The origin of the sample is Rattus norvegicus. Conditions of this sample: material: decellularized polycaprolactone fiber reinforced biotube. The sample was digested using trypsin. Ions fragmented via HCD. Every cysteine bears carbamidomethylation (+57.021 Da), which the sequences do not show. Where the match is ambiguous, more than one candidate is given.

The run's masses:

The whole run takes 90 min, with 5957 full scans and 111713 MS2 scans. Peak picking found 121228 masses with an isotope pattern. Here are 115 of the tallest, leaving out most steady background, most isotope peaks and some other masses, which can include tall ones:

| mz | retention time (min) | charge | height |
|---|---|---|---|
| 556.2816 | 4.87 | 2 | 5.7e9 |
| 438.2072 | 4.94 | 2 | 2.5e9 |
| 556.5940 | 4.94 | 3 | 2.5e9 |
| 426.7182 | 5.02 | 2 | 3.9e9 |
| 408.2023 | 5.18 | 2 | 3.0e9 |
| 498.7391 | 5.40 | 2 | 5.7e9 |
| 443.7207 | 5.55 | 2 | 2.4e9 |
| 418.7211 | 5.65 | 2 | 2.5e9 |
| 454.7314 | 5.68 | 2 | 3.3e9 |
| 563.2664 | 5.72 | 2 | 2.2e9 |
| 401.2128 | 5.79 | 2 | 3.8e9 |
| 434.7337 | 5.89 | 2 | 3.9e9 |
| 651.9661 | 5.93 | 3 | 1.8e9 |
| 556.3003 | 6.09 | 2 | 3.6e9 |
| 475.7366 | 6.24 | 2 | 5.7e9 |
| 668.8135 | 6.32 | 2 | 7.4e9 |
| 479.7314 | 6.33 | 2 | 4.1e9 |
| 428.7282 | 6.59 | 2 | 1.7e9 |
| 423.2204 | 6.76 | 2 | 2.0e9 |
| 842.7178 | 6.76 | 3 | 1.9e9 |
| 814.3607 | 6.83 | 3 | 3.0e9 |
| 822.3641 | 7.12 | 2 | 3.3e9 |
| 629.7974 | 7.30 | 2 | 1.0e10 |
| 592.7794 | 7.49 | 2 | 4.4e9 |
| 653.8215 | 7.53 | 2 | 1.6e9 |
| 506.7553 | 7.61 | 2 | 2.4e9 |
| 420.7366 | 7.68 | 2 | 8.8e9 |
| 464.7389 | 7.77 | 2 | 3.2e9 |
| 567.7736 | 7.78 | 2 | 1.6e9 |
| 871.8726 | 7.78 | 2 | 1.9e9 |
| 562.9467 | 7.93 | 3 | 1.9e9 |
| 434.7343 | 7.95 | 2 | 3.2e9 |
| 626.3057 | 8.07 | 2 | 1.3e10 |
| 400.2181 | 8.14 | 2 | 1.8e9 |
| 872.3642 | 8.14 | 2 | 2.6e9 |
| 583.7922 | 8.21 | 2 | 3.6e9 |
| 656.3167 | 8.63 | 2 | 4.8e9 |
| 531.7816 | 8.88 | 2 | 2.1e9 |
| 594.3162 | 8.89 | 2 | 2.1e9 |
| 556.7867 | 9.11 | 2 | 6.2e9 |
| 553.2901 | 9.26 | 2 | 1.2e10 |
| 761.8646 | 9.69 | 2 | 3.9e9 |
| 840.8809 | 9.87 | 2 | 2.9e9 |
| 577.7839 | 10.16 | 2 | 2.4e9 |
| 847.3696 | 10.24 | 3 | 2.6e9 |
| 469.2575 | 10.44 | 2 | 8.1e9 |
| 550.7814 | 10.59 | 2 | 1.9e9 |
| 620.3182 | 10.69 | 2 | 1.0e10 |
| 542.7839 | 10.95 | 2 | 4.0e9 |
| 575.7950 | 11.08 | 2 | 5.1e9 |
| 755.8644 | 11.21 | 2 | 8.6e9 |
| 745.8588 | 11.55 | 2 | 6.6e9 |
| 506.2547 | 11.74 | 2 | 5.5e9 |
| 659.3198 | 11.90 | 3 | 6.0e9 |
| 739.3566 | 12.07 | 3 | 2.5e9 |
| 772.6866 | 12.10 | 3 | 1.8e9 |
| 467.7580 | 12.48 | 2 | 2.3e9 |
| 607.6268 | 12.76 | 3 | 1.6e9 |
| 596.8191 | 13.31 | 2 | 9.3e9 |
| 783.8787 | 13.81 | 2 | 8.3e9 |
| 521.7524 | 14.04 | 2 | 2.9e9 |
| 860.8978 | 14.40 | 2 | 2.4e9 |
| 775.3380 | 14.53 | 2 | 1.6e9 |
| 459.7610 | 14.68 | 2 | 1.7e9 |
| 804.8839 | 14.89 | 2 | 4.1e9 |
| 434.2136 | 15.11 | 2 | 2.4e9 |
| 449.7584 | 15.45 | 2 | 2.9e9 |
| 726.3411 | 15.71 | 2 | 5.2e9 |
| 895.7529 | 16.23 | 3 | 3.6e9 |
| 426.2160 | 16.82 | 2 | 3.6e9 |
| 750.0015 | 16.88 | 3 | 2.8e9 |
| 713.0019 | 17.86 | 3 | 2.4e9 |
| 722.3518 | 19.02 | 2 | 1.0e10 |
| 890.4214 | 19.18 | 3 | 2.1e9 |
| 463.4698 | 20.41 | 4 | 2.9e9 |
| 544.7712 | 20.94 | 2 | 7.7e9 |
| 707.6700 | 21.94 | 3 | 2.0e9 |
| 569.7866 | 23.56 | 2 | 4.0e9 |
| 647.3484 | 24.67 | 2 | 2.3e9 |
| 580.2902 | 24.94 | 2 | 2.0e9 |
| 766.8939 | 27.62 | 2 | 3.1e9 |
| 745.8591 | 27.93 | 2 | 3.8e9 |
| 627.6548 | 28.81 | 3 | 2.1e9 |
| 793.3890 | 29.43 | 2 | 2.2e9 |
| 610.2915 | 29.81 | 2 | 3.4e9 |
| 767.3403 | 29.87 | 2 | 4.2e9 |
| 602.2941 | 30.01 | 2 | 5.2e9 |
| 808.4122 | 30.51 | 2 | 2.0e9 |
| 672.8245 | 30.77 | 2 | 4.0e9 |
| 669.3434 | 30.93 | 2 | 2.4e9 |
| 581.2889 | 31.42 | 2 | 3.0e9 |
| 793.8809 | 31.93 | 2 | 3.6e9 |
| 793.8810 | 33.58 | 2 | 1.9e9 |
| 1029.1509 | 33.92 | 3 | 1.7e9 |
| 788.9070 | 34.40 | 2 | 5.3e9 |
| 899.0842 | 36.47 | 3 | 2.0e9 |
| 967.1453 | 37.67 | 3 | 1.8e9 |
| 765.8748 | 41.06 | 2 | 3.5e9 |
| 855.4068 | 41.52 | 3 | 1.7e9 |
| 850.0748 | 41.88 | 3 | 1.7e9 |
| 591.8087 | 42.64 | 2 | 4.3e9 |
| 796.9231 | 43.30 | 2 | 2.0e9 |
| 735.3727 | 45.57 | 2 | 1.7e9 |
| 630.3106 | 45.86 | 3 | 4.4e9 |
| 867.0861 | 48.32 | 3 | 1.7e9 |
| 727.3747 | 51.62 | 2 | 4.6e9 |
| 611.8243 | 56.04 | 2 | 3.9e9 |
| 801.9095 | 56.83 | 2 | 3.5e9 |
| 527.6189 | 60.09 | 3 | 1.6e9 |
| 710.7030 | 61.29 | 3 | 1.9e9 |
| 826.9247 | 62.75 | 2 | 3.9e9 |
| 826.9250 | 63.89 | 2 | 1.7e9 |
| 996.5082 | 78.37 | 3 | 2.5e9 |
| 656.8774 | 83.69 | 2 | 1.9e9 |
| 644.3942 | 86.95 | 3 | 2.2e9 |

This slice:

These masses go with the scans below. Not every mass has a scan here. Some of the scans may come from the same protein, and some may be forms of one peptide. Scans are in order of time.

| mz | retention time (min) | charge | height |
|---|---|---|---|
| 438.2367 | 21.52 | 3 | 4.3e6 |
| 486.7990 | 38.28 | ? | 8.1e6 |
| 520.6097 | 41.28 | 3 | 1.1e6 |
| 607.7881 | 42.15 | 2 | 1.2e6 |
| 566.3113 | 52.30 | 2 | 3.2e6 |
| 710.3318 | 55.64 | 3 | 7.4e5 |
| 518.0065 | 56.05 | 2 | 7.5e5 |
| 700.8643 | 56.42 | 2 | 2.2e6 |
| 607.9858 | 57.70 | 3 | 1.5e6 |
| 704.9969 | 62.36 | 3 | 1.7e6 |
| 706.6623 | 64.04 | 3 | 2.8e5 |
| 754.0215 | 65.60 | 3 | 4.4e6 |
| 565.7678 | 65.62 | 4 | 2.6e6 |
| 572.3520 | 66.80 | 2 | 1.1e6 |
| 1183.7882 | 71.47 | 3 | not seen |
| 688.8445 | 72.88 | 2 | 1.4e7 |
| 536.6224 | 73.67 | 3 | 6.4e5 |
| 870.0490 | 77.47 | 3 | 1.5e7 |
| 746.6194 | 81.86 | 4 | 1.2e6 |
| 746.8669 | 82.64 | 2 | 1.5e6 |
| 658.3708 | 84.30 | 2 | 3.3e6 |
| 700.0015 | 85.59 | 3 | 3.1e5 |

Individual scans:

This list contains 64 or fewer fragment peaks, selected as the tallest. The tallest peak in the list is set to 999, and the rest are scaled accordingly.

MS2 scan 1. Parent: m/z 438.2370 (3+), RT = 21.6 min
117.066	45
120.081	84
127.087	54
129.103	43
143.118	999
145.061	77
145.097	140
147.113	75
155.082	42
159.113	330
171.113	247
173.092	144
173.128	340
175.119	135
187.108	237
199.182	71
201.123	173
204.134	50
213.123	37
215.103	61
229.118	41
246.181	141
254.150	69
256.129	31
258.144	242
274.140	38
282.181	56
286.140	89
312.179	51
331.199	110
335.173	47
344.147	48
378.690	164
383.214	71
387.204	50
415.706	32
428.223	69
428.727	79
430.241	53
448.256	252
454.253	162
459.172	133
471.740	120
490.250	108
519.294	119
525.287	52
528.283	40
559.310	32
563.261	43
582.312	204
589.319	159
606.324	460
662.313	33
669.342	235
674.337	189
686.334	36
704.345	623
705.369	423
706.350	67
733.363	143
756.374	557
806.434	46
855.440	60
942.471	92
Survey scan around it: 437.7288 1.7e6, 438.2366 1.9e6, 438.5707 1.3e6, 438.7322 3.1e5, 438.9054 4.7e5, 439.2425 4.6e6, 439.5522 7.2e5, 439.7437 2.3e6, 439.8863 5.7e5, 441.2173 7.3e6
Assigned peaks:
175.119: y1
312.179: y2
383.214: y3
454.253: y4
525.287: y5
582.312: y6
669.342: y7
335.173: y7 2+
756.374: y8
378.690: y8 2+
855.440: y9
428.223: y9 2+
942.471: y10
471.740: y10 2+
528.283: y11 2+
145.061: b2
258.144: b3
117.066: a2
256.129: int(SVS-H2O)
274.140: int(SVS)
Likeliest peptide: SGLLSVSSGAAAHR
Est. probability: 0.99
Lower-ranked matches: -
Source protein: Laminin subunit alpha-4 (Lama4, F1LTF8)

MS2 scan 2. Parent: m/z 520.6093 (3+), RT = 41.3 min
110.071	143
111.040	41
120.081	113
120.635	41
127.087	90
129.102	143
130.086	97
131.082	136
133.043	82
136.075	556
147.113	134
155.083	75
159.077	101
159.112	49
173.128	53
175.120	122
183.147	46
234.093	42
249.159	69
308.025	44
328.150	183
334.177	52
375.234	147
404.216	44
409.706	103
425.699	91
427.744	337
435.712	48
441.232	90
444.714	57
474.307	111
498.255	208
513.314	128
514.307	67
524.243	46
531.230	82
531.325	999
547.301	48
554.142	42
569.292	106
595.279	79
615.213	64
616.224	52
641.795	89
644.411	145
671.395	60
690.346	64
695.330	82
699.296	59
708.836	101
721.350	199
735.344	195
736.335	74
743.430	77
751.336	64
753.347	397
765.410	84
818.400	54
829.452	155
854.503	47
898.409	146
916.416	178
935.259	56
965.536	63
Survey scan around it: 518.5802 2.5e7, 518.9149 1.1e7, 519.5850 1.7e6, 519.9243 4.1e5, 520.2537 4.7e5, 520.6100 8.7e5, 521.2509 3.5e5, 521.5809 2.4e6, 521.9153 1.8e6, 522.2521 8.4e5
Assigned peaks:
175.120: y1
375.234: y3
474.307: y4
531.325: y5
644.411: y6
965.536: y9
159.077: b2
524.243: b5
595.279: b6
753.347: b8
916.416: b9
513.314: y5-H2O
514.307: y5-NH3
735.344: b8-H2O
898.409: b9-H2O
131.082: a2
334.177: int(YIG)
110.071: imm. H
136.075: imm. Y
Likeliest peptide: SAVEHAGTYIGVSLR
Est. probability: 0.99
Lower-ranked matches: -
Source protein: DnaJ heat shock protein family (Hsp40) member C13 (Dnajc13, A0A8I6AFJ7)

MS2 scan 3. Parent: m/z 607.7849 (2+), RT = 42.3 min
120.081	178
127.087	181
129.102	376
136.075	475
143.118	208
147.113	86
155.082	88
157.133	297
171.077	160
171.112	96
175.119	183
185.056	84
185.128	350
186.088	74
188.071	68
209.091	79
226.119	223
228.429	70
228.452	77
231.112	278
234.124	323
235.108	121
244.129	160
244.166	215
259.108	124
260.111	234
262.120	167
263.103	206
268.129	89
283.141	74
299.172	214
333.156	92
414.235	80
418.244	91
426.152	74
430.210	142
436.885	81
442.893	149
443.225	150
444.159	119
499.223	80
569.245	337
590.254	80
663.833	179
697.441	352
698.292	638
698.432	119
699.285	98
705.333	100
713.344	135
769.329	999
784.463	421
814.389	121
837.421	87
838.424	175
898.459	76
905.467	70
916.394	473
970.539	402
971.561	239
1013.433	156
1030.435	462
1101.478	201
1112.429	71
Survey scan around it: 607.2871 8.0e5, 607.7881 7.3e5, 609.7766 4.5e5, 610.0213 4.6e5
Assigned peaks:
175.119: y1
569.245: y4
698.292: y5
769.329: y6
916.394: y7
1030.435: y8
1101.478: y9
185.128: b2
299.172: b3
157.133: a2
333.156: int(ANF)
120.081: imm. F
Likeliest peptide: LANFAESCFR
Est. probability: 0.99
Lower-ranked matches: -
Source protein: Laminin subunit alpha-4 (Lama4, F1LTF8)

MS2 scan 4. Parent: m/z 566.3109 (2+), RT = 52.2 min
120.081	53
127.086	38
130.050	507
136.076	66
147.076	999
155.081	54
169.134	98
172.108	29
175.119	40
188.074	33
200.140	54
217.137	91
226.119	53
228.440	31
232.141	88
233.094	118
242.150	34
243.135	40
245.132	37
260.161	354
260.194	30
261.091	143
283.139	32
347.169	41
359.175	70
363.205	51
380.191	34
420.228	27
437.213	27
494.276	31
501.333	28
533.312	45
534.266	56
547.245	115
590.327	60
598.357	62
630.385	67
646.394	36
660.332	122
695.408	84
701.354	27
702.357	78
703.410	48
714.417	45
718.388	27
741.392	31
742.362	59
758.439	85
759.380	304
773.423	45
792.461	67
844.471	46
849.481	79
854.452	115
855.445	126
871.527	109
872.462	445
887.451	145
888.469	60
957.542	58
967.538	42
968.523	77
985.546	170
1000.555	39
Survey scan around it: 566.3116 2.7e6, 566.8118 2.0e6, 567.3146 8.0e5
Assigned peaks:
147.076: y1
260.161: y2
598.357: y6
695.408: y7
792.461: y8
849.481: y9
155.081: b2
283.139: b3
437.213: b5
534.266: b6
702.357: b8
759.380: b9
872.462: b10
985.546: b11
130.050: y1-NH3
242.150: y2-H2O
243.135: y2-NH3
854.452: b10-H2O
967.538: b11-H2O
968.523: b11-NH3
127.086: a2
844.471: a10
226.119: int(PQ)
363.205: int(PPPA)
380.191: int(PQGP)
Likeliest peptide: GPQGPPPAGLLQ
Est. probability: 0.99
Lower-ranked matches: -
Source protein: Rano class II histocompatibility antigen, A beta chain (RT1-B, P06341)

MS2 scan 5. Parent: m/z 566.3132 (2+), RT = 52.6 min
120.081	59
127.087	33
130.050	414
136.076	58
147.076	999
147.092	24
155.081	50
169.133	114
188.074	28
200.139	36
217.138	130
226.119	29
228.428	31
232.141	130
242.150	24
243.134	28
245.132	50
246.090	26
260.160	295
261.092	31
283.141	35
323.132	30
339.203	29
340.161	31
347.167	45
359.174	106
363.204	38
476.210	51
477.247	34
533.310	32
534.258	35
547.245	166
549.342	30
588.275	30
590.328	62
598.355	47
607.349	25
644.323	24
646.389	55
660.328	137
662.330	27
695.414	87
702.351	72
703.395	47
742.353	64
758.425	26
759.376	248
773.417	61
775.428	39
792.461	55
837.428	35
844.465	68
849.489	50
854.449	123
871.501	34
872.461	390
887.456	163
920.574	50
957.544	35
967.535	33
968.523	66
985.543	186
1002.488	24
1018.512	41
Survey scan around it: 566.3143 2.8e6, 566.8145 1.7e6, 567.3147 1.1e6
The same precursor as scan 4 and at about the same time. The peaks in common include scan 4's b10, b11, y1, y2, y6, y7, y8 and y9.
Assigned peaks:
147.076: y1
260.160: y2
598.355: y6
695.414: y7
792.461: y8
849.489: y9
155.081: b2
283.141: b3
340.161: b4
702.351: b8
759.376: b9
872.461: b10
985.543: b11
130.050: y1-NH3
242.150: y2-H2O
243.134: y2-NH3
775.428: y8-NH3
323.132: b4-NH3
742.353: b9-NH3
854.449: b10-H2O
967.535: b11-H2O
968.523: b11-NH3
127.087: a2
844.465: a10
957.544: a11
226.119: int(PQ)
339.203: int(PAGL)
363.204: int(PPPA)
477.247: int(PQGPP)
533.310: int(PPPAGL)
549.342: int(PPAGLL)
Likeliest peptide: GPQGPPPAGLLQ
Est. probability: 0.99
Lower-ranked matches: -
Source protein: Rano class II histocompatibility antigen, A beta chain (RT1-B, P06341)

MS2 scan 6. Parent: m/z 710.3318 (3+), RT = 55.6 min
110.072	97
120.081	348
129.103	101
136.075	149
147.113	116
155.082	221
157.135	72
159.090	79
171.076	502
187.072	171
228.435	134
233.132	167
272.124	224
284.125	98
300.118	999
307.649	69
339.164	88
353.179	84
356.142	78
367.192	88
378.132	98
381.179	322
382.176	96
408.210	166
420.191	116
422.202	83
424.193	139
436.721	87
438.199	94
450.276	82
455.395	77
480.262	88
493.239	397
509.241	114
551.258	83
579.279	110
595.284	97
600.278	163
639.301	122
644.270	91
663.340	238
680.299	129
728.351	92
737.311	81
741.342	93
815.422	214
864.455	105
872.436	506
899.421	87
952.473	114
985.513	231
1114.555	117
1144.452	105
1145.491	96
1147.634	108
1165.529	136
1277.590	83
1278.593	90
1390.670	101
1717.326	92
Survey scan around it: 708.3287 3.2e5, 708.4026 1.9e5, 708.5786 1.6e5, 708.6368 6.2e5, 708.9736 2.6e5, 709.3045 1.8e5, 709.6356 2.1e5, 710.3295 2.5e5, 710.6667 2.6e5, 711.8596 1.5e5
Assigned peaks:
147.113: y1
815.422: y7
408.210: y7 2+
872.436: y8
436.721: y8 2+
985.513: y9
1114.555: y10
424.193: b3
644.270: b5
1144.452: b9
129.103: y1-H2O
233.132: a2
284.125: int(GPE)
356.142: int(PEE)
136.075: imm. Y
Likeliest peptide: M(ox)LYYGENQELGPEEIAEK
Est. probability: 0.90
Lower-ranked matches: -
Source protein: Laminin subunit alpha-4 (Lama4, F1LTF8)

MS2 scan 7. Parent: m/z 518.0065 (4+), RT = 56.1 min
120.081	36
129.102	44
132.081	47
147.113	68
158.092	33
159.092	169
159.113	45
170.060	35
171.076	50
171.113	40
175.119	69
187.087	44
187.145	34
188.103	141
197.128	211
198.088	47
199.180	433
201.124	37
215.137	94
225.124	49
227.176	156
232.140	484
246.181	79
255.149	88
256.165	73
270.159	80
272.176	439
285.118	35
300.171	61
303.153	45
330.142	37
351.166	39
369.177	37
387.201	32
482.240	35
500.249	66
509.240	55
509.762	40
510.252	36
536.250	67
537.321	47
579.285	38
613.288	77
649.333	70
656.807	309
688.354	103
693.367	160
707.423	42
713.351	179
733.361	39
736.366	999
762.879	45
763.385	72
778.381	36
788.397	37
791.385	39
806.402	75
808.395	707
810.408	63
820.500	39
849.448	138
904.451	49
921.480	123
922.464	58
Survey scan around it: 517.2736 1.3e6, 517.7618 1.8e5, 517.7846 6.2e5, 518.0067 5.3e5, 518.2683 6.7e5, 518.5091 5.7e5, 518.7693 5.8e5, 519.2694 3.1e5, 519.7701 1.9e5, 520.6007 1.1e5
Assigned peaks:
147.113: y1
246.181: y2
788.397: y6
613.288: y9 2+
656.807: y10 2+
713.351: y11 2+
762.879: y12 2+
806.402: y13 2+
129.102: y1-H2O
225.124: b2-H2O
369.177: b4-H2O
215.137: a2
120.081: imm. F
159.092: imm. W
763.385: y12 2+ 13C
Likeliest peptide: ELGSASVISWNHHEFEVK
Est. probability: 0.90
Lower-ranked matches: -
Source protein: DnaJ heat shock protein family (Hsp40) member C13 (Dnajc13, A0A8I6AFJ7)
Probable co-eluting peptide: WISIMTER (2+), giving y1 175.119, b2 300.171, b3 387.201, y4 536.250, y5 649.333, y6 736.366, y7 849.448

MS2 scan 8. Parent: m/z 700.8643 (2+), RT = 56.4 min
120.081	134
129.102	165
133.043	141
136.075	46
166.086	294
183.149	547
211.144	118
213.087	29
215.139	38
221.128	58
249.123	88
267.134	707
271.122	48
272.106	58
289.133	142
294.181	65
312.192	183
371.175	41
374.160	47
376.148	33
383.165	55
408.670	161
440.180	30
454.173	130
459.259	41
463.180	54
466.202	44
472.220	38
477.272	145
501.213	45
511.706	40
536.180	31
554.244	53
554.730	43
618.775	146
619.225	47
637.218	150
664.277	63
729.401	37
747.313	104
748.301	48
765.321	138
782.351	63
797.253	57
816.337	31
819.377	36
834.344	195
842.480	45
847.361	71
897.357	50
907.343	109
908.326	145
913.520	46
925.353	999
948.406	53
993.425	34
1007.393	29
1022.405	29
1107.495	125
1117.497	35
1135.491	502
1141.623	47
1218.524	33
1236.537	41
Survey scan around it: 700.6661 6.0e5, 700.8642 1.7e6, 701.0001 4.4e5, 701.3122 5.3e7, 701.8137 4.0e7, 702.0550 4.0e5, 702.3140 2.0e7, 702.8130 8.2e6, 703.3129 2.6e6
Assigned peaks:
729.401: y7
842.480: y8
913.520: y9
1141.623: y11
Likeliest peptide: MQDLALSEGALPR
Est. probability: 0.90
Lower-ranked matches: -
Source protein: DnaJ heat shock protein family (Hsp40) member C13 (Dnajc13, A0A8I6AFJ7)

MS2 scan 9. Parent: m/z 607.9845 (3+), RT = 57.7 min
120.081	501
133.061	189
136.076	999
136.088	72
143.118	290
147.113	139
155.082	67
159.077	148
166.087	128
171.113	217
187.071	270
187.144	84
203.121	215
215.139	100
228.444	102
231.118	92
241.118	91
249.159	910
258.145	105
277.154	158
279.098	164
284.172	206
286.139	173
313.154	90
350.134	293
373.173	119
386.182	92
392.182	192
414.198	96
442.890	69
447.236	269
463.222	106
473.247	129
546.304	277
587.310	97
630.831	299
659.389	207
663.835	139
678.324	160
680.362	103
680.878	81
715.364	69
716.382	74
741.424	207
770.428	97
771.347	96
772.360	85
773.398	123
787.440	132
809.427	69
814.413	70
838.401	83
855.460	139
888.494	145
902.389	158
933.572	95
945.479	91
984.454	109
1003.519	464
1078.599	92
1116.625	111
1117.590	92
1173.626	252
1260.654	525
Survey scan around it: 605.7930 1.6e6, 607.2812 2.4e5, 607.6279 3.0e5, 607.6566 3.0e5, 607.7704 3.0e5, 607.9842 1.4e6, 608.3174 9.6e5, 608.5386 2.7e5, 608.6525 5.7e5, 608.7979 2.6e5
Assigned peaks:
147.113: y1
284.172: y2
447.236: y3
546.304: y4
659.389: y5
787.440: y6
888.494: y7
1003.519: y8
1173.626: y10
587.310: y10 2+
1260.654: y11
630.831: y11 2+
680.362: y12 2+
773.398: y14 2+
277.154: b2
392.182: b3
463.222: b4
770.428: y6-NH3
249.159: a2
143.118: int(AV-CO)
159.077: int(DA-CO)
171.113: int(AV)
187.071: int(DA)
258.145: int(AVS)
279.098: int(YD)
286.139: int(DAV)
350.134: int(YDA)
373.173: int(DAVS)
136.076: imm. Y
Likeliest peptide: IYDAVSGIDTQIVYHK
Est. probability: 0.99
Lower-ranked matches: -
Source protein: Laminin subunit alpha-4 (Lama4, F1LTF8)

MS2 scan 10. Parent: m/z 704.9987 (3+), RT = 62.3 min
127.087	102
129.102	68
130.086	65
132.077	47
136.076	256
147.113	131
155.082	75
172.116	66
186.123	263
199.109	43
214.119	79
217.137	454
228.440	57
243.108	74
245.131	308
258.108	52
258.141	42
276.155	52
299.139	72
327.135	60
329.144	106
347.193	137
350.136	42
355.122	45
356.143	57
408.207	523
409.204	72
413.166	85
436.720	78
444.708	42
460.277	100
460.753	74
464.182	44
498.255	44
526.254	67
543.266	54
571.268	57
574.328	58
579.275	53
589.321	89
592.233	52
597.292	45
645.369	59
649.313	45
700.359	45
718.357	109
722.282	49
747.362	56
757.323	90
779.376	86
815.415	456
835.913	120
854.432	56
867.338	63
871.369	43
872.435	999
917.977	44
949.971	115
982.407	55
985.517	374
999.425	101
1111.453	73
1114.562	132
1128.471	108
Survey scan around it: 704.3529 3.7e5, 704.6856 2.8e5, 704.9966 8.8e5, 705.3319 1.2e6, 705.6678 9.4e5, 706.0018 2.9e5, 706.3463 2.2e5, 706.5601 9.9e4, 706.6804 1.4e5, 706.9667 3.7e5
Relative to scan 6, the neutral mass is about 16.00 Da lighter. Shared peaks include that scan's y1, y7, y7 2+, y8, y8 2+, y9 and y10. Shifted by that mass: scan 6's b9 to 1128.471.
Assigned peaks:
147.113: y1
276.155: y2
347.193: y3
460.277: y4
589.321: y5
718.357: y6
815.415: y7
408.207: y7 2+
872.435: y8
436.720: y8 2+
985.517: y9
1114.562: y10
245.131: b2
757.323: b6
871.369: b7
999.425: b8
1128.471: b9
129.102: y1-H2O
130.086: y1-NH3
258.141: y2-H2O
700.359: y6-H2O
854.432: y8-H2O
982.407: b8-NH3
1111.453: b9-NH3
217.137: a2
127.087: int(GP-CO)
155.082: int(GP)
243.108: int(NQ)
258.108: int(QE)
299.139: int(YY-CO)
327.135: int(YY)
350.136: int(YGE)
356.143: int(PEE)
413.166: int(GPEE)
136.076: imm. Y
Likeliest peptide: MLYYGENQELGPEEIAEK
Est. probability: 0.99
Lower-ranked matches: -
Source protein: Laminin subunit alpha-4 (Lama4, F1LTF8)

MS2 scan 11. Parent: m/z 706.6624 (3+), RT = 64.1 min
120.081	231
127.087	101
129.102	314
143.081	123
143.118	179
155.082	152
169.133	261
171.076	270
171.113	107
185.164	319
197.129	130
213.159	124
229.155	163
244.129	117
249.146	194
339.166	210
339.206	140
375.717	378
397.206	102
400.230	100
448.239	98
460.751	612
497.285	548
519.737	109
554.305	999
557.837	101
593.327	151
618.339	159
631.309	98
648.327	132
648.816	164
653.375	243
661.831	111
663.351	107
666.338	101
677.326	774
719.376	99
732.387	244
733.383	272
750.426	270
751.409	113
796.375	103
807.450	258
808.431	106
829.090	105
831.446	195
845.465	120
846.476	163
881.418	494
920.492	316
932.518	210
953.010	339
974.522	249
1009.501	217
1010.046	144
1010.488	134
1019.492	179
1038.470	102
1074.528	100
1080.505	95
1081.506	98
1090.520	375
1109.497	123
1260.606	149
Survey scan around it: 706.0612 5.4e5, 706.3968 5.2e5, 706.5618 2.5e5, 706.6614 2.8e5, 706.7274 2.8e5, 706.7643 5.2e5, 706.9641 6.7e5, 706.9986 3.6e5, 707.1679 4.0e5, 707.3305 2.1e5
Assigned peaks:
677.326: y5
339.166: y5 2+
881.418: y7
1080.505: y9
796.375: b7
1038.470: b9
519.737: b9 2+
1109.497: b10
129.102: a2
1081.506: a10
120.081: imm. F
Likeliest peptide: GVMEHLENQAQGFPEEFR
Est. probability: 0.90
Lower-ranked matches: -
Source protein: Spectrin beta chain (LOC314251, A6HCB4)

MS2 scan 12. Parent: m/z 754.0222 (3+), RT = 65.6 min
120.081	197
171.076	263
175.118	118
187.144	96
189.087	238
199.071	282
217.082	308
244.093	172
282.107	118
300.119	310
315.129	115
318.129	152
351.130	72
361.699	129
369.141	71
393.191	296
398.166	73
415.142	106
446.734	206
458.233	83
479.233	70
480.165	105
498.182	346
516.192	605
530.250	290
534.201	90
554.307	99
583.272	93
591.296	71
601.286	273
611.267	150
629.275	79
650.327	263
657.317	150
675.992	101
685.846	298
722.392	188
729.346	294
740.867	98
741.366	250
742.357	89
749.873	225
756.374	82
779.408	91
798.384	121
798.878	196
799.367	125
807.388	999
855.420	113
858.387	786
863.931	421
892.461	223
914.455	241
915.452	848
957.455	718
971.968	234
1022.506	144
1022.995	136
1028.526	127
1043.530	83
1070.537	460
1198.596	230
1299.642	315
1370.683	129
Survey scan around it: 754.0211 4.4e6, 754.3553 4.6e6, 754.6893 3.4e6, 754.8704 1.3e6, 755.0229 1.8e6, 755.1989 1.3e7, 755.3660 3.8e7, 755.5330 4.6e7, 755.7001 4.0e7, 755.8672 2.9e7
Assigned peaks:
175.118: y1
393.191: y3
530.250: y4
601.286: y5
729.346: y6
858.387: y7
957.455: y8
479.233: y8 2+
1070.537: y9
1198.596: y10
1299.642: y11
650.327: y11 2+
1370.683: y12
685.846: y12 2+
749.873: y13 2+
807.388: y14 2+
863.931: y15 2+
914.455: y16 2+
971.968: y17 2+
217.082: b2
318.129: b3
534.201: b5
583.272: y5-H2O
591.296: y10-NH3 2+
740.867: y13-H2O 2+
741.366: y13-NH3 2+
798.384: y14-H2O 2+
798.878: y14-NH3 2+
855.420: y15-NH3 2+
199.071: b2-H2O
300.119: b3-H2O
415.142: b4-H2O
516.192: b5-H2O
629.275: b6-H2O
189.087: a2
244.093: int(DQ)
315.129: int(DQA)
Likeliest peptide: ESTDTIDQATQLVEQAHSMR
Est. probability: 0.99
Lower-ranked matches: -
Source protein: Laminin subunit alpha-4 (Lama4, F1LTF8)

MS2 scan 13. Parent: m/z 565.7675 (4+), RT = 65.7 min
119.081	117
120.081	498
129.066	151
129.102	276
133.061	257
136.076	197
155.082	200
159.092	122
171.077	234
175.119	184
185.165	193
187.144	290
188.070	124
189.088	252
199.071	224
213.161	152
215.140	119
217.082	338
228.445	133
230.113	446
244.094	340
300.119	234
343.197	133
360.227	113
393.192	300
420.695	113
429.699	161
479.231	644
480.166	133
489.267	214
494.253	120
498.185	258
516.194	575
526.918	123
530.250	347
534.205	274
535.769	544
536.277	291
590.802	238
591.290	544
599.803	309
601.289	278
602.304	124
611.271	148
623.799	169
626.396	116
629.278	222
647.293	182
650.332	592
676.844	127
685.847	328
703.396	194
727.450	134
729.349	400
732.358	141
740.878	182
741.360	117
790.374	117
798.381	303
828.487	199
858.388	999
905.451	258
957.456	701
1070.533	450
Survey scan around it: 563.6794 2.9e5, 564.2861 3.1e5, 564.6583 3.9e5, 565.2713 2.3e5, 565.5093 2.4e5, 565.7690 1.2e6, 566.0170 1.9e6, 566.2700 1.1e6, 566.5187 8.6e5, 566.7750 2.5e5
Same neutral mass as scan 12, in a different charge state and at about the same time. Recurring here: that scan's y5, y6, y7, y8, y8 2+, y9, y11 2+ and y12 2+.
Assigned peaks:
175.119: y1
393.192: y3
530.250: y4
601.289: y5
729.349: y6
858.388: y7
429.699: y7 2+
957.456: y8
479.231: y8 2+
1070.533: y9
535.769: y9 2+
599.803: y10 2+
650.332: y11 2+
685.847: y12 2+
217.082: b2
534.205: b5
647.293: b6
420.695: y7-H2O 2+
590.802: y10-H2O 2+
591.290: y10-NH3 2+
676.844: y12-H2O 2+
740.878: y13-H2O 2+
741.360: y13-NH3 2+
798.381: y14-H2O 2+
905.451: y16-H2O 2+
199.071: b2-H2O
300.119: b3-H2O
516.194: b5-H2O
629.278: b6-H2O
189.088: a2
185.165: int(LV-CO)
187.144: int(TI-CO)
213.161: int(LV)
215.140: int(TI)
230.113: int(TQ)
244.094: int(DQ)
343.197: int(TQL)
Likeliest peptide: ESTDTIDQATQLVEQAHSMR
Est. probability: 0.99
Lower-ranked matches: -
Source protein: Laminin subunit alpha-4 (Lama4, F1LTF8)

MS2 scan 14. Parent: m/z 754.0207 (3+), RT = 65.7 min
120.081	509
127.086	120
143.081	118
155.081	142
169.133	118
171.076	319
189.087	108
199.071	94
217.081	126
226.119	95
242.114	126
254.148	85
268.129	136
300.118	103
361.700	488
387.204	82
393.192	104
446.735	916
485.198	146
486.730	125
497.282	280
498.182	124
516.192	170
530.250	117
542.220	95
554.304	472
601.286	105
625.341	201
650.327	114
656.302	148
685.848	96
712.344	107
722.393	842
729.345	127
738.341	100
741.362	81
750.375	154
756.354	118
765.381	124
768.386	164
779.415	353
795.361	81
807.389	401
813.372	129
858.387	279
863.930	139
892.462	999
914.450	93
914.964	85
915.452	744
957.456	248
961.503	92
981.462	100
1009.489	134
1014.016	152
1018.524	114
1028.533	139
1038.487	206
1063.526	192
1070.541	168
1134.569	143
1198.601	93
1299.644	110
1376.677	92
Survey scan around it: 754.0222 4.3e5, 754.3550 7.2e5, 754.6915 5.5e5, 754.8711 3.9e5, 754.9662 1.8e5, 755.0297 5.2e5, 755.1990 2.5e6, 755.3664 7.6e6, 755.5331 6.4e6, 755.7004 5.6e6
The same neutral mass as scan 13, in a different charge state and at about the same time. The peaks in common include that scan's y4, y5, y6, y7, y8, y9, y11 2+ and y12 2+.
Assigned peaks:
393.192: y3
530.250: y4
601.286: y5
729.345: y6
858.387: y7
957.456: y8
1070.541: y9
1198.601: y10
1299.644: y11
650.327: y11 2+
685.848: y12 2+
807.389: y14 2+
863.930: y15 2+
914.450: y16 2+
217.081: b2
741.362: y13-NH3 2+
199.071: b2-H2O
300.118: b3-H2O
516.192: b5-H2O
189.087: a2
Likeliest peptide: ESTDTIDQATQLVEQAHSMR
Est. probability: 0.99
Lower-ranked matches: -
Source protein: Laminin subunit alpha-4 (Lama4, F1LTF8)

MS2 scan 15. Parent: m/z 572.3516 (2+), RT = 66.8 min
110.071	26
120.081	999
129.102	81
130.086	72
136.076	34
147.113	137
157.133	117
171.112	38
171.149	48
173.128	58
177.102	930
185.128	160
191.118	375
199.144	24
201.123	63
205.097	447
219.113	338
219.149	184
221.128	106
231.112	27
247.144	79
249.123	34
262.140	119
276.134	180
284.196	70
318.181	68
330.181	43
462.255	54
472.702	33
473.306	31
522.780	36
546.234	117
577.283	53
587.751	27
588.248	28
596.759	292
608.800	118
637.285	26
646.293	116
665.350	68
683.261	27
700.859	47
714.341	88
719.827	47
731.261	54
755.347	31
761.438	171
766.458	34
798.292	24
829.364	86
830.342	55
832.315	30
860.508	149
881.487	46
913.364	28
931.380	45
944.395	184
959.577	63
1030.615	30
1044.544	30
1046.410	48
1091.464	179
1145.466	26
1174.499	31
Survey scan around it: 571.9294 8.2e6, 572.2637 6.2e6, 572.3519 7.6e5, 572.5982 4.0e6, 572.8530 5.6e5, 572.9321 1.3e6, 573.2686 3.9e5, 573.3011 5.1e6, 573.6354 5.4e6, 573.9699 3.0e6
Assigned peaks:
147.113: y1
761.438: y7
860.508: y8
959.577: y9
1030.615: y10
185.128: b2
284.196: b3
129.102: y1-H2O
130.086: y1-NH3
157.133: a2
Likeliest peptide: LAVVSATEILK
Est. probability: 0.90
Lower-ranked matches: -
Source protein: DnaJ heat shock protein family (Hsp40) member C13 (Dnajc13, A0A8I6AFJ7)
Probable co-eluting peptide: GFAFVTFDDHDTVDK (3+), giving b2 205.097, y2 262.140, b3 276.134, y4 462.255, y5 577.283, y6 714.341, y7 829.364, y8 944.395, y9 1091.464

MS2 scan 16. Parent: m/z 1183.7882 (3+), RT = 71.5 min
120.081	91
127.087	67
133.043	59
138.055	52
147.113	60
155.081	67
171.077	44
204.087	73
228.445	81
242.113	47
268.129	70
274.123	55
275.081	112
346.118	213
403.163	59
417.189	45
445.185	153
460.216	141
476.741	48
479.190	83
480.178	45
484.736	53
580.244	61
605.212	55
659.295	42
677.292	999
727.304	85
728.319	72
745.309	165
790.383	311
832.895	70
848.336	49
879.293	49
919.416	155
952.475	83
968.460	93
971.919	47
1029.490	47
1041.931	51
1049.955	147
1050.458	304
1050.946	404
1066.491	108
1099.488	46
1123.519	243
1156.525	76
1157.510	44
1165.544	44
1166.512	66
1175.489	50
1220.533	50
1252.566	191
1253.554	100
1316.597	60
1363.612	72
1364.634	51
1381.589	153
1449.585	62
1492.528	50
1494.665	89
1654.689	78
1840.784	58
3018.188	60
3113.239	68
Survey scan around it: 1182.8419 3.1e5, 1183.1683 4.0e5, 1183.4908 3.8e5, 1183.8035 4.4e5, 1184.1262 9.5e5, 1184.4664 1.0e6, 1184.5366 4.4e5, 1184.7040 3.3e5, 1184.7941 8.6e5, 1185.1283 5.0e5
Assigned peaks:
147.113: y1
479.190: y4
580.244: y5
677.292: y6
790.383: y7
919.416: y8
460.216: y8 2+
1066.491: y9
1123.519: y10
1252.566: y11
1381.589: y12
1494.665: y13
1654.689: y14
1840.784: y16
275.081: b2
346.118: b3
445.185: b4
605.212: b5
879.293: b7
417.189: a4
127.087: int(GP-CO)
155.081: int(GP)
274.123: int(CL)
403.163: int(ECL)
120.081: imm. F
133.043: imm. C(cam)
Likeliest peptide: NCAVCNCGGGPCDSVTGECLEEGFELPTGCDK
Est. probability: 0.90
Lower-ranked matches: -
Source protein: Laminin subunit alpha-4 (Lama4, F1LTF8)

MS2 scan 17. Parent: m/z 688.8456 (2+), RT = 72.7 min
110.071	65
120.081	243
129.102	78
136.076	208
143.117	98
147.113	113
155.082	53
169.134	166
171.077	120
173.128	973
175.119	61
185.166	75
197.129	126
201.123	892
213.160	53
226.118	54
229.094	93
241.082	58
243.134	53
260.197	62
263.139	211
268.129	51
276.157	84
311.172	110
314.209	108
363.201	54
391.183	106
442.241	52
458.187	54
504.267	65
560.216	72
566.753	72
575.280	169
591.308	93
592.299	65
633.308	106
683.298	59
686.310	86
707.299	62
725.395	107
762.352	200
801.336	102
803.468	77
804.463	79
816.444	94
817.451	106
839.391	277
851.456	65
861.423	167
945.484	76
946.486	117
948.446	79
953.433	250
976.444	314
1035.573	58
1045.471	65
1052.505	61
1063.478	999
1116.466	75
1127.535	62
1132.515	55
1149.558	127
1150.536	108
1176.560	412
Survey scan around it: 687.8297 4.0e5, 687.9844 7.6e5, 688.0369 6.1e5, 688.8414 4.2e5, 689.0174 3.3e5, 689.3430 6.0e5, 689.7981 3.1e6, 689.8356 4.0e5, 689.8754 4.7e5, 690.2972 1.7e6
Assigned peaks:
147.113: y1
276.157: y2
391.183: y3
504.267: y4
633.308: y5
762.352: y6
861.423: y7
976.444: y8
1063.478: y9
1176.560: y10
201.123: b2
314.209: b3
129.102: y1-H2O
1045.471: y9-H2O
173.128: a2
243.134: int(EL)
Likeliest peptide: SLLSDVEELDEK
Est. probability: 0.99
Lower-ranked matches: -
Source protein: Laminin subunit alpha-4 (Lama4, F1LTF8)

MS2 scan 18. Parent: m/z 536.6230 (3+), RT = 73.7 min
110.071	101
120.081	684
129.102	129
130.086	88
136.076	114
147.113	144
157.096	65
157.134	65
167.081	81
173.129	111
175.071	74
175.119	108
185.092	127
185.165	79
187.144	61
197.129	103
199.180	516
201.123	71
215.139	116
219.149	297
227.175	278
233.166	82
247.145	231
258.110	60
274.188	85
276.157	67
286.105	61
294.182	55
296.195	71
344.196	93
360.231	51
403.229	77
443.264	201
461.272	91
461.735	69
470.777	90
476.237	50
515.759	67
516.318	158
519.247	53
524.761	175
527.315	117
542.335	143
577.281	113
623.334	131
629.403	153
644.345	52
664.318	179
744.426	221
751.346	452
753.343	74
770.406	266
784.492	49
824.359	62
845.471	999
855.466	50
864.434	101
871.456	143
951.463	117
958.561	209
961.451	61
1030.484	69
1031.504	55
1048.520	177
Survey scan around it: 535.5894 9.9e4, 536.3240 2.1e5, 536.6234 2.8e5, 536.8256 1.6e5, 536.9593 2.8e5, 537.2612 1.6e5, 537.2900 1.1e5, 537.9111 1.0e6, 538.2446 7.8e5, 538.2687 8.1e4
Assigned peaks:
147.113: y1
276.157: y2
476.237: y4
577.281: y5
664.318: y6
751.346: y7
864.434: y8
951.463: y9
1048.520: y10
524.761: y10 2+
247.145: b2
360.231: b3
461.272: b4
744.426: b7
129.102: y1-H2O
130.086: y1-NH3
1031.504: y10-NH3
515.759: y10-H2O 2+
443.264: b4-H2O
542.335: b5-H2O
219.149: a2
120.081: imm. F
Likeliest peptide: VFLTVPSLSSTAEEK
Est. probability: 0.99
Lower-ranked matches: -
Source protein: Laminin subunit alpha-4 (Lama4, F1LTF8)

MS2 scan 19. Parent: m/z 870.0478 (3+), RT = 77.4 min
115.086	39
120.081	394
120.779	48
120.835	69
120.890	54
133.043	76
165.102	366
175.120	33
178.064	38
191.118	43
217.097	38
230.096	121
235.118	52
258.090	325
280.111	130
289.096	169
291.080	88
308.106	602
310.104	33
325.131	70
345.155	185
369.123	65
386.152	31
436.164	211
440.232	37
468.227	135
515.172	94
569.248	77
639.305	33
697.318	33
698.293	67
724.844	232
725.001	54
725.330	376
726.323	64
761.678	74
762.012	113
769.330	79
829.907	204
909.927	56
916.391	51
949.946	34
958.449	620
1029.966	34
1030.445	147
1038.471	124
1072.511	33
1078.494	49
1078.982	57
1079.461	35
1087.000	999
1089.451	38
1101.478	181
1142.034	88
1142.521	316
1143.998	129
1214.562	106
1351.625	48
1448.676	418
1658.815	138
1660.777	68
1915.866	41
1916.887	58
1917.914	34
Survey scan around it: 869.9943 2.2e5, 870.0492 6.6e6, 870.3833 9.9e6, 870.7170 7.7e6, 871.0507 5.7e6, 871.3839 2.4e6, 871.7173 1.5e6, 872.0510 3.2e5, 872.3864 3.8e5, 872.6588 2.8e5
Compared with scan 3, this peptide measures about 1393.57 Da heavier. Shared peaks include that scan's y1, y4, y5, y6, y7, y8 and y9.
Assigned peaks:
175.120: y1
569.248: y4
698.293: y5
769.330: y6
916.391: y7
1030.445: y8
1101.478: y9
1214.562: y10
1351.625: y11
1448.676: y12
724.844: y12 2+
1658.815: y14
829.907: y14 2+
909.927: y15 2+
1915.866: y16
958.449: y16 2+
1038.471: y17 2+
1087.000: y18 2+
725.001: y18 3+
308.106: b2
436.164: b3
1143.998: b19 2+
949.946: y16-NH3 2+
1029.966: y17-NH3 2+
1078.494: y18-NH3 2+
1142.034: y19-H2O 2+
1142.521: y19-NH3 2+
280.111: a2
230.096: int(PC-CO)
235.118: int(PH)
258.090: int(PC)
289.096: int(CQ)
386.152: int(CQP)
468.227: int(PCPL)
515.172: int(PCPC)
120.081: imm. F
133.043: imm. C(cam)
Likeliest peptide: FCQPCPCPLPHLANFAESCFR
Est. probability: 0.99
Lower-ranked matches: -
Source protein: Laminin subunit alpha-4 (Lama4, F1LTF8)

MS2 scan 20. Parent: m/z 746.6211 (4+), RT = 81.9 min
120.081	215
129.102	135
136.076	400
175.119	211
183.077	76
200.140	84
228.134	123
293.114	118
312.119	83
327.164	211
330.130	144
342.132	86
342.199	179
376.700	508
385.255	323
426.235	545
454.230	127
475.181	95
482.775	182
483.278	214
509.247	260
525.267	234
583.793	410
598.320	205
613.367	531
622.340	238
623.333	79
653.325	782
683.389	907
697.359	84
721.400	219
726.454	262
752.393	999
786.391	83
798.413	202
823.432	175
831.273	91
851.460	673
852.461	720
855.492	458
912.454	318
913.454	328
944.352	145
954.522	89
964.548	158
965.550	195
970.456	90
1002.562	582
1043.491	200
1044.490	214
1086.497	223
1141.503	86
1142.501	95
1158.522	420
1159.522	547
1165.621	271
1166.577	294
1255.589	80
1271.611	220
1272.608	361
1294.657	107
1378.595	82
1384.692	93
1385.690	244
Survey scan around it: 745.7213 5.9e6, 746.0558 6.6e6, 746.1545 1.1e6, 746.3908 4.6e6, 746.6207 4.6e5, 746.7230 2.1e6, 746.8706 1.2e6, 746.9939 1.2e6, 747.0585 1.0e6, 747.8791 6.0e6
Assigned peaks:
970.456: y9
1166.577: y11
583.793: y11 2+
697.359: y13 2+
1086.497: b10
1378.595: b12
129.102: y1-H2O
136.076: imm. Y
Likeliest peptide: KPPMMSIDDAYEVLNLPVGQGLHDESK
Est. probability: 0.60
Lower-ranked matches: -
Source protein: DnaJ heat shock protein family (Hsp40) member C13 (Dnajc13, A0A8I6AFJ7), if the peptide is right

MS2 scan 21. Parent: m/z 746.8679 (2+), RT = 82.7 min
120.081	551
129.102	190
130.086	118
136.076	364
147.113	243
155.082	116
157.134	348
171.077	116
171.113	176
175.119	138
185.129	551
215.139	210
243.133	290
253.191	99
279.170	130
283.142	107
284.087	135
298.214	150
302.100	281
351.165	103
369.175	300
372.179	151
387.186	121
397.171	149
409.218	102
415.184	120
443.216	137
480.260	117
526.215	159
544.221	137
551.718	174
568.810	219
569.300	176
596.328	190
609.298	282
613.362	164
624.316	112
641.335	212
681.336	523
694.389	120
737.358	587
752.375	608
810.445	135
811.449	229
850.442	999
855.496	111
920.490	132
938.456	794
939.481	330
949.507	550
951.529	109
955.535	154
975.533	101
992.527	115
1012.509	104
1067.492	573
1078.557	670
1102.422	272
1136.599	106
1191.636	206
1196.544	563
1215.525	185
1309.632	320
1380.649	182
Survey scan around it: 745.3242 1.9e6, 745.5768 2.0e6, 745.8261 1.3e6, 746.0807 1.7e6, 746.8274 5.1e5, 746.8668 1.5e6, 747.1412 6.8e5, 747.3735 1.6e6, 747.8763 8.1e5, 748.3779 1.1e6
Assigned peaks:
175.119: y1
409.218: y3
480.260: y4
609.298: y5
737.358: y6
850.442: y7
949.507: y8
1078.557: y9
1191.636: y10
596.328: y10 2+
302.100: b3
415.184: b4
544.221: b5
284.087: b3-H2O
397.171: b4-H2O
526.215: b5-H2O
1067.492: b10-NH3
387.186: a4
120.081: imm. F
Likeliest peptide: EN(deam)GLEVLQEAFSR
Est. probability: 0.98
Lower-ranked matches: -
Source protein: DnaJ heat shock protein family (Hsp40) member C13 (Dnajc13, A0A8I6AFJ7)

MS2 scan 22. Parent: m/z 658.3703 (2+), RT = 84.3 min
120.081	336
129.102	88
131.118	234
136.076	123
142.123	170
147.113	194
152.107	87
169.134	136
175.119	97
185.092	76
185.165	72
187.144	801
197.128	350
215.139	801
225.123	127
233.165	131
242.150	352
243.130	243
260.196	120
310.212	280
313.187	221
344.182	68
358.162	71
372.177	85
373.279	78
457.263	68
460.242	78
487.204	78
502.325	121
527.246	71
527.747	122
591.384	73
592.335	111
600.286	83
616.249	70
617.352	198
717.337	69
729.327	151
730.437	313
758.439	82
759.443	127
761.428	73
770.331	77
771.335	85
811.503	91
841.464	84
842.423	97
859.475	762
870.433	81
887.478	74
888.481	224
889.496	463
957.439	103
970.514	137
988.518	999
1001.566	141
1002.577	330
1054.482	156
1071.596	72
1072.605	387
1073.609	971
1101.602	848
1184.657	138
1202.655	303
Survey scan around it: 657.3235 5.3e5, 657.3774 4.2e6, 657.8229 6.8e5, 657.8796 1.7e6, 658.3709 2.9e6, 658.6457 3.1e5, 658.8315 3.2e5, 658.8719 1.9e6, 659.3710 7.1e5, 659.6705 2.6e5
Assigned peaks:
147.113: y1
260.196: y2
373.279: y3
502.325: y4
617.352: y5
730.437: y6
859.475: y7
988.518: y8
1101.602: y9
1202.655: y10
215.139: b2
457.263: b4
129.102: y1-H2O
841.464: y7-H2O
970.514: y8-H2O
1184.657: y10-H2O
197.128: b2-H2O
310.212: b3-H2O
187.144: a2
344.182: int(TLE)
358.162: int(ELD)
372.177: int(LEE)
487.204: int(EELD)
Likeliest peptide: LTLEELDEIIK
Est. probability: 0.99
Lower-ranked matches: -
Source protein: Laminin subunit alpha-4 (Lama4, F1LTF8)
Probable co-eluting peptide: IQAIELEDLLR (2+), giving y1 175.119, b2 242.150, b3 313.187, y6 758.439, y7 887.478, y9 1071.596

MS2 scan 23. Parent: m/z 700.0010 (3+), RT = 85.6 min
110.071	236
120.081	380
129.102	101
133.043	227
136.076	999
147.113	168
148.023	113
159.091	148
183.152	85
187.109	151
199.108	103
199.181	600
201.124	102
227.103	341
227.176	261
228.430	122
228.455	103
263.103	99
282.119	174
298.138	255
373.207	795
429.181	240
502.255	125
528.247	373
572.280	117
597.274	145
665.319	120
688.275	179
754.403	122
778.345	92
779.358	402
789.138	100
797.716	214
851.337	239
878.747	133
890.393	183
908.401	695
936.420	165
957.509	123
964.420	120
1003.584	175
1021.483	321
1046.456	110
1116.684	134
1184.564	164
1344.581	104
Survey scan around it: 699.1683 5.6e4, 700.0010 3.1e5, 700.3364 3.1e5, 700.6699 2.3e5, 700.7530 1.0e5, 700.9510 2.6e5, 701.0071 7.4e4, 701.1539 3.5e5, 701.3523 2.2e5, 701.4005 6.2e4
Assigned peaks:
147.113: y1
373.207: y3
187.109: y3 2+
502.255: y4
665.319: y5
779.358: y6
908.401: y7
1021.483: y8
1184.564: y9
1344.581: y10
936.420: y15 2+
227.176: b2
754.403: b7
129.102: y1-H2O
890.393: y7-H2O
199.181: a2
199.108: int(PE-CO)
227.103: int(PE)
298.138: int(PEA)
429.181: int(PEAM)
528.247: int(PEAMV)
133.043: imm. C(cam)
136.076: imm. Y
Likeliest peptide: ILPEAMVCYLENYEPEK
Est. probability: 0.99
Lower-ranked matches: -
Source protein: DnaJ heat shock protein family (Hsp40) member C13 (Dnajc13, A0A8I6AFJ7)

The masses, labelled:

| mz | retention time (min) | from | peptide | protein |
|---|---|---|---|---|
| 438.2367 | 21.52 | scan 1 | SGLLSVSSGAAAHR | Lama4 |
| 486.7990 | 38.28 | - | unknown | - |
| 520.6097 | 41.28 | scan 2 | SAVEHAGTYIGVSLR | Dnajc13 |
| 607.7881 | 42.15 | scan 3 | LANFAESCFR | Lama4 |
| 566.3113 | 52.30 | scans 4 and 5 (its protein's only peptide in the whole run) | GPQGPPPAGLLQ | RT1-B (rests on one peptide) |
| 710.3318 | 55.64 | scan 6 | M(ox)LYYGENQELGPEEIAEK | Lama4 |
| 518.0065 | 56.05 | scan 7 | ELGSASVISWNHHEFEVK | Dnajc13 |
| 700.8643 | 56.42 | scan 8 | MQDLALSEGALPR | Dnajc13 |
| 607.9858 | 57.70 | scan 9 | IYDAVSGIDTQIVYHK | Lama4 |
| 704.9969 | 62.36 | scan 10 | MLYYGENQELGPEEIAEK | Lama4 |
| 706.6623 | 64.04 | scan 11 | GVMEHLENQAQGFPEEFR | Spectrin beta chain (A6HCB4) |
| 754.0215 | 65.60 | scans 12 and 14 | ESTDTIDQATQLVEQAHSMR | Lama4 |
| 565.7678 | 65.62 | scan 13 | ESTDTIDQATQLVEQAHSMR | Lama4 |
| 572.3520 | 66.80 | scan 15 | LAVVSATEILK | Dnajc13 |
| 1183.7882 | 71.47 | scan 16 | NCAVCNCGGGPCDSVTGECLEEGFELPTGCDK | Lama4 |
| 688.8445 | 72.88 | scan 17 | SLLSDVEELDEK | Lama4 |
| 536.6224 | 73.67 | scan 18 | VFLTVPSLSSTAEEK | Lama4 |
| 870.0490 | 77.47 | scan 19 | FCQPCPCPLPHLANFAESCFR | Lama4 |
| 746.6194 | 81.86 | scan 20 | KPPMMSIDDAYEVLNLPVGQGLHDESK (uncertain) | Dnajc13, if the peptide is right |
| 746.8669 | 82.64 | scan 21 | EN(deam)GLEVLQEAFSR | Dnajc13 |
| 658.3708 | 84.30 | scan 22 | LTLEELDEIIK | Lama4 |
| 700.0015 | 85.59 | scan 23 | ILPEAMVCYLENYEPEK | Dnajc13 |

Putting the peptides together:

- Scans 1, 3, 6, 9, 10, 12, 13, 14, 16, 17, 18, 19 and 22: 10 peptides of Laminin subunit alpha-4 (Lama4, F1LTF8). These scans cover residues 128-148, 237-268, 289-302, 341-352, 366-385, 395-412, 539-549, 644-659 and 940-954 of its 1817 residues.
- Scans 2, 7, 8, 15, 21 and 23: 6 peptides of DnaJ heat shock protein family (Hsp40) member C13 (Dnajc13, A0A8I6AFJ7). These scans cover residues 193-207, 600-612, 808-825, 1179-1195, 1451-1463 and 1629-1639 of its 2251 residues. Scan 20 may belong here too.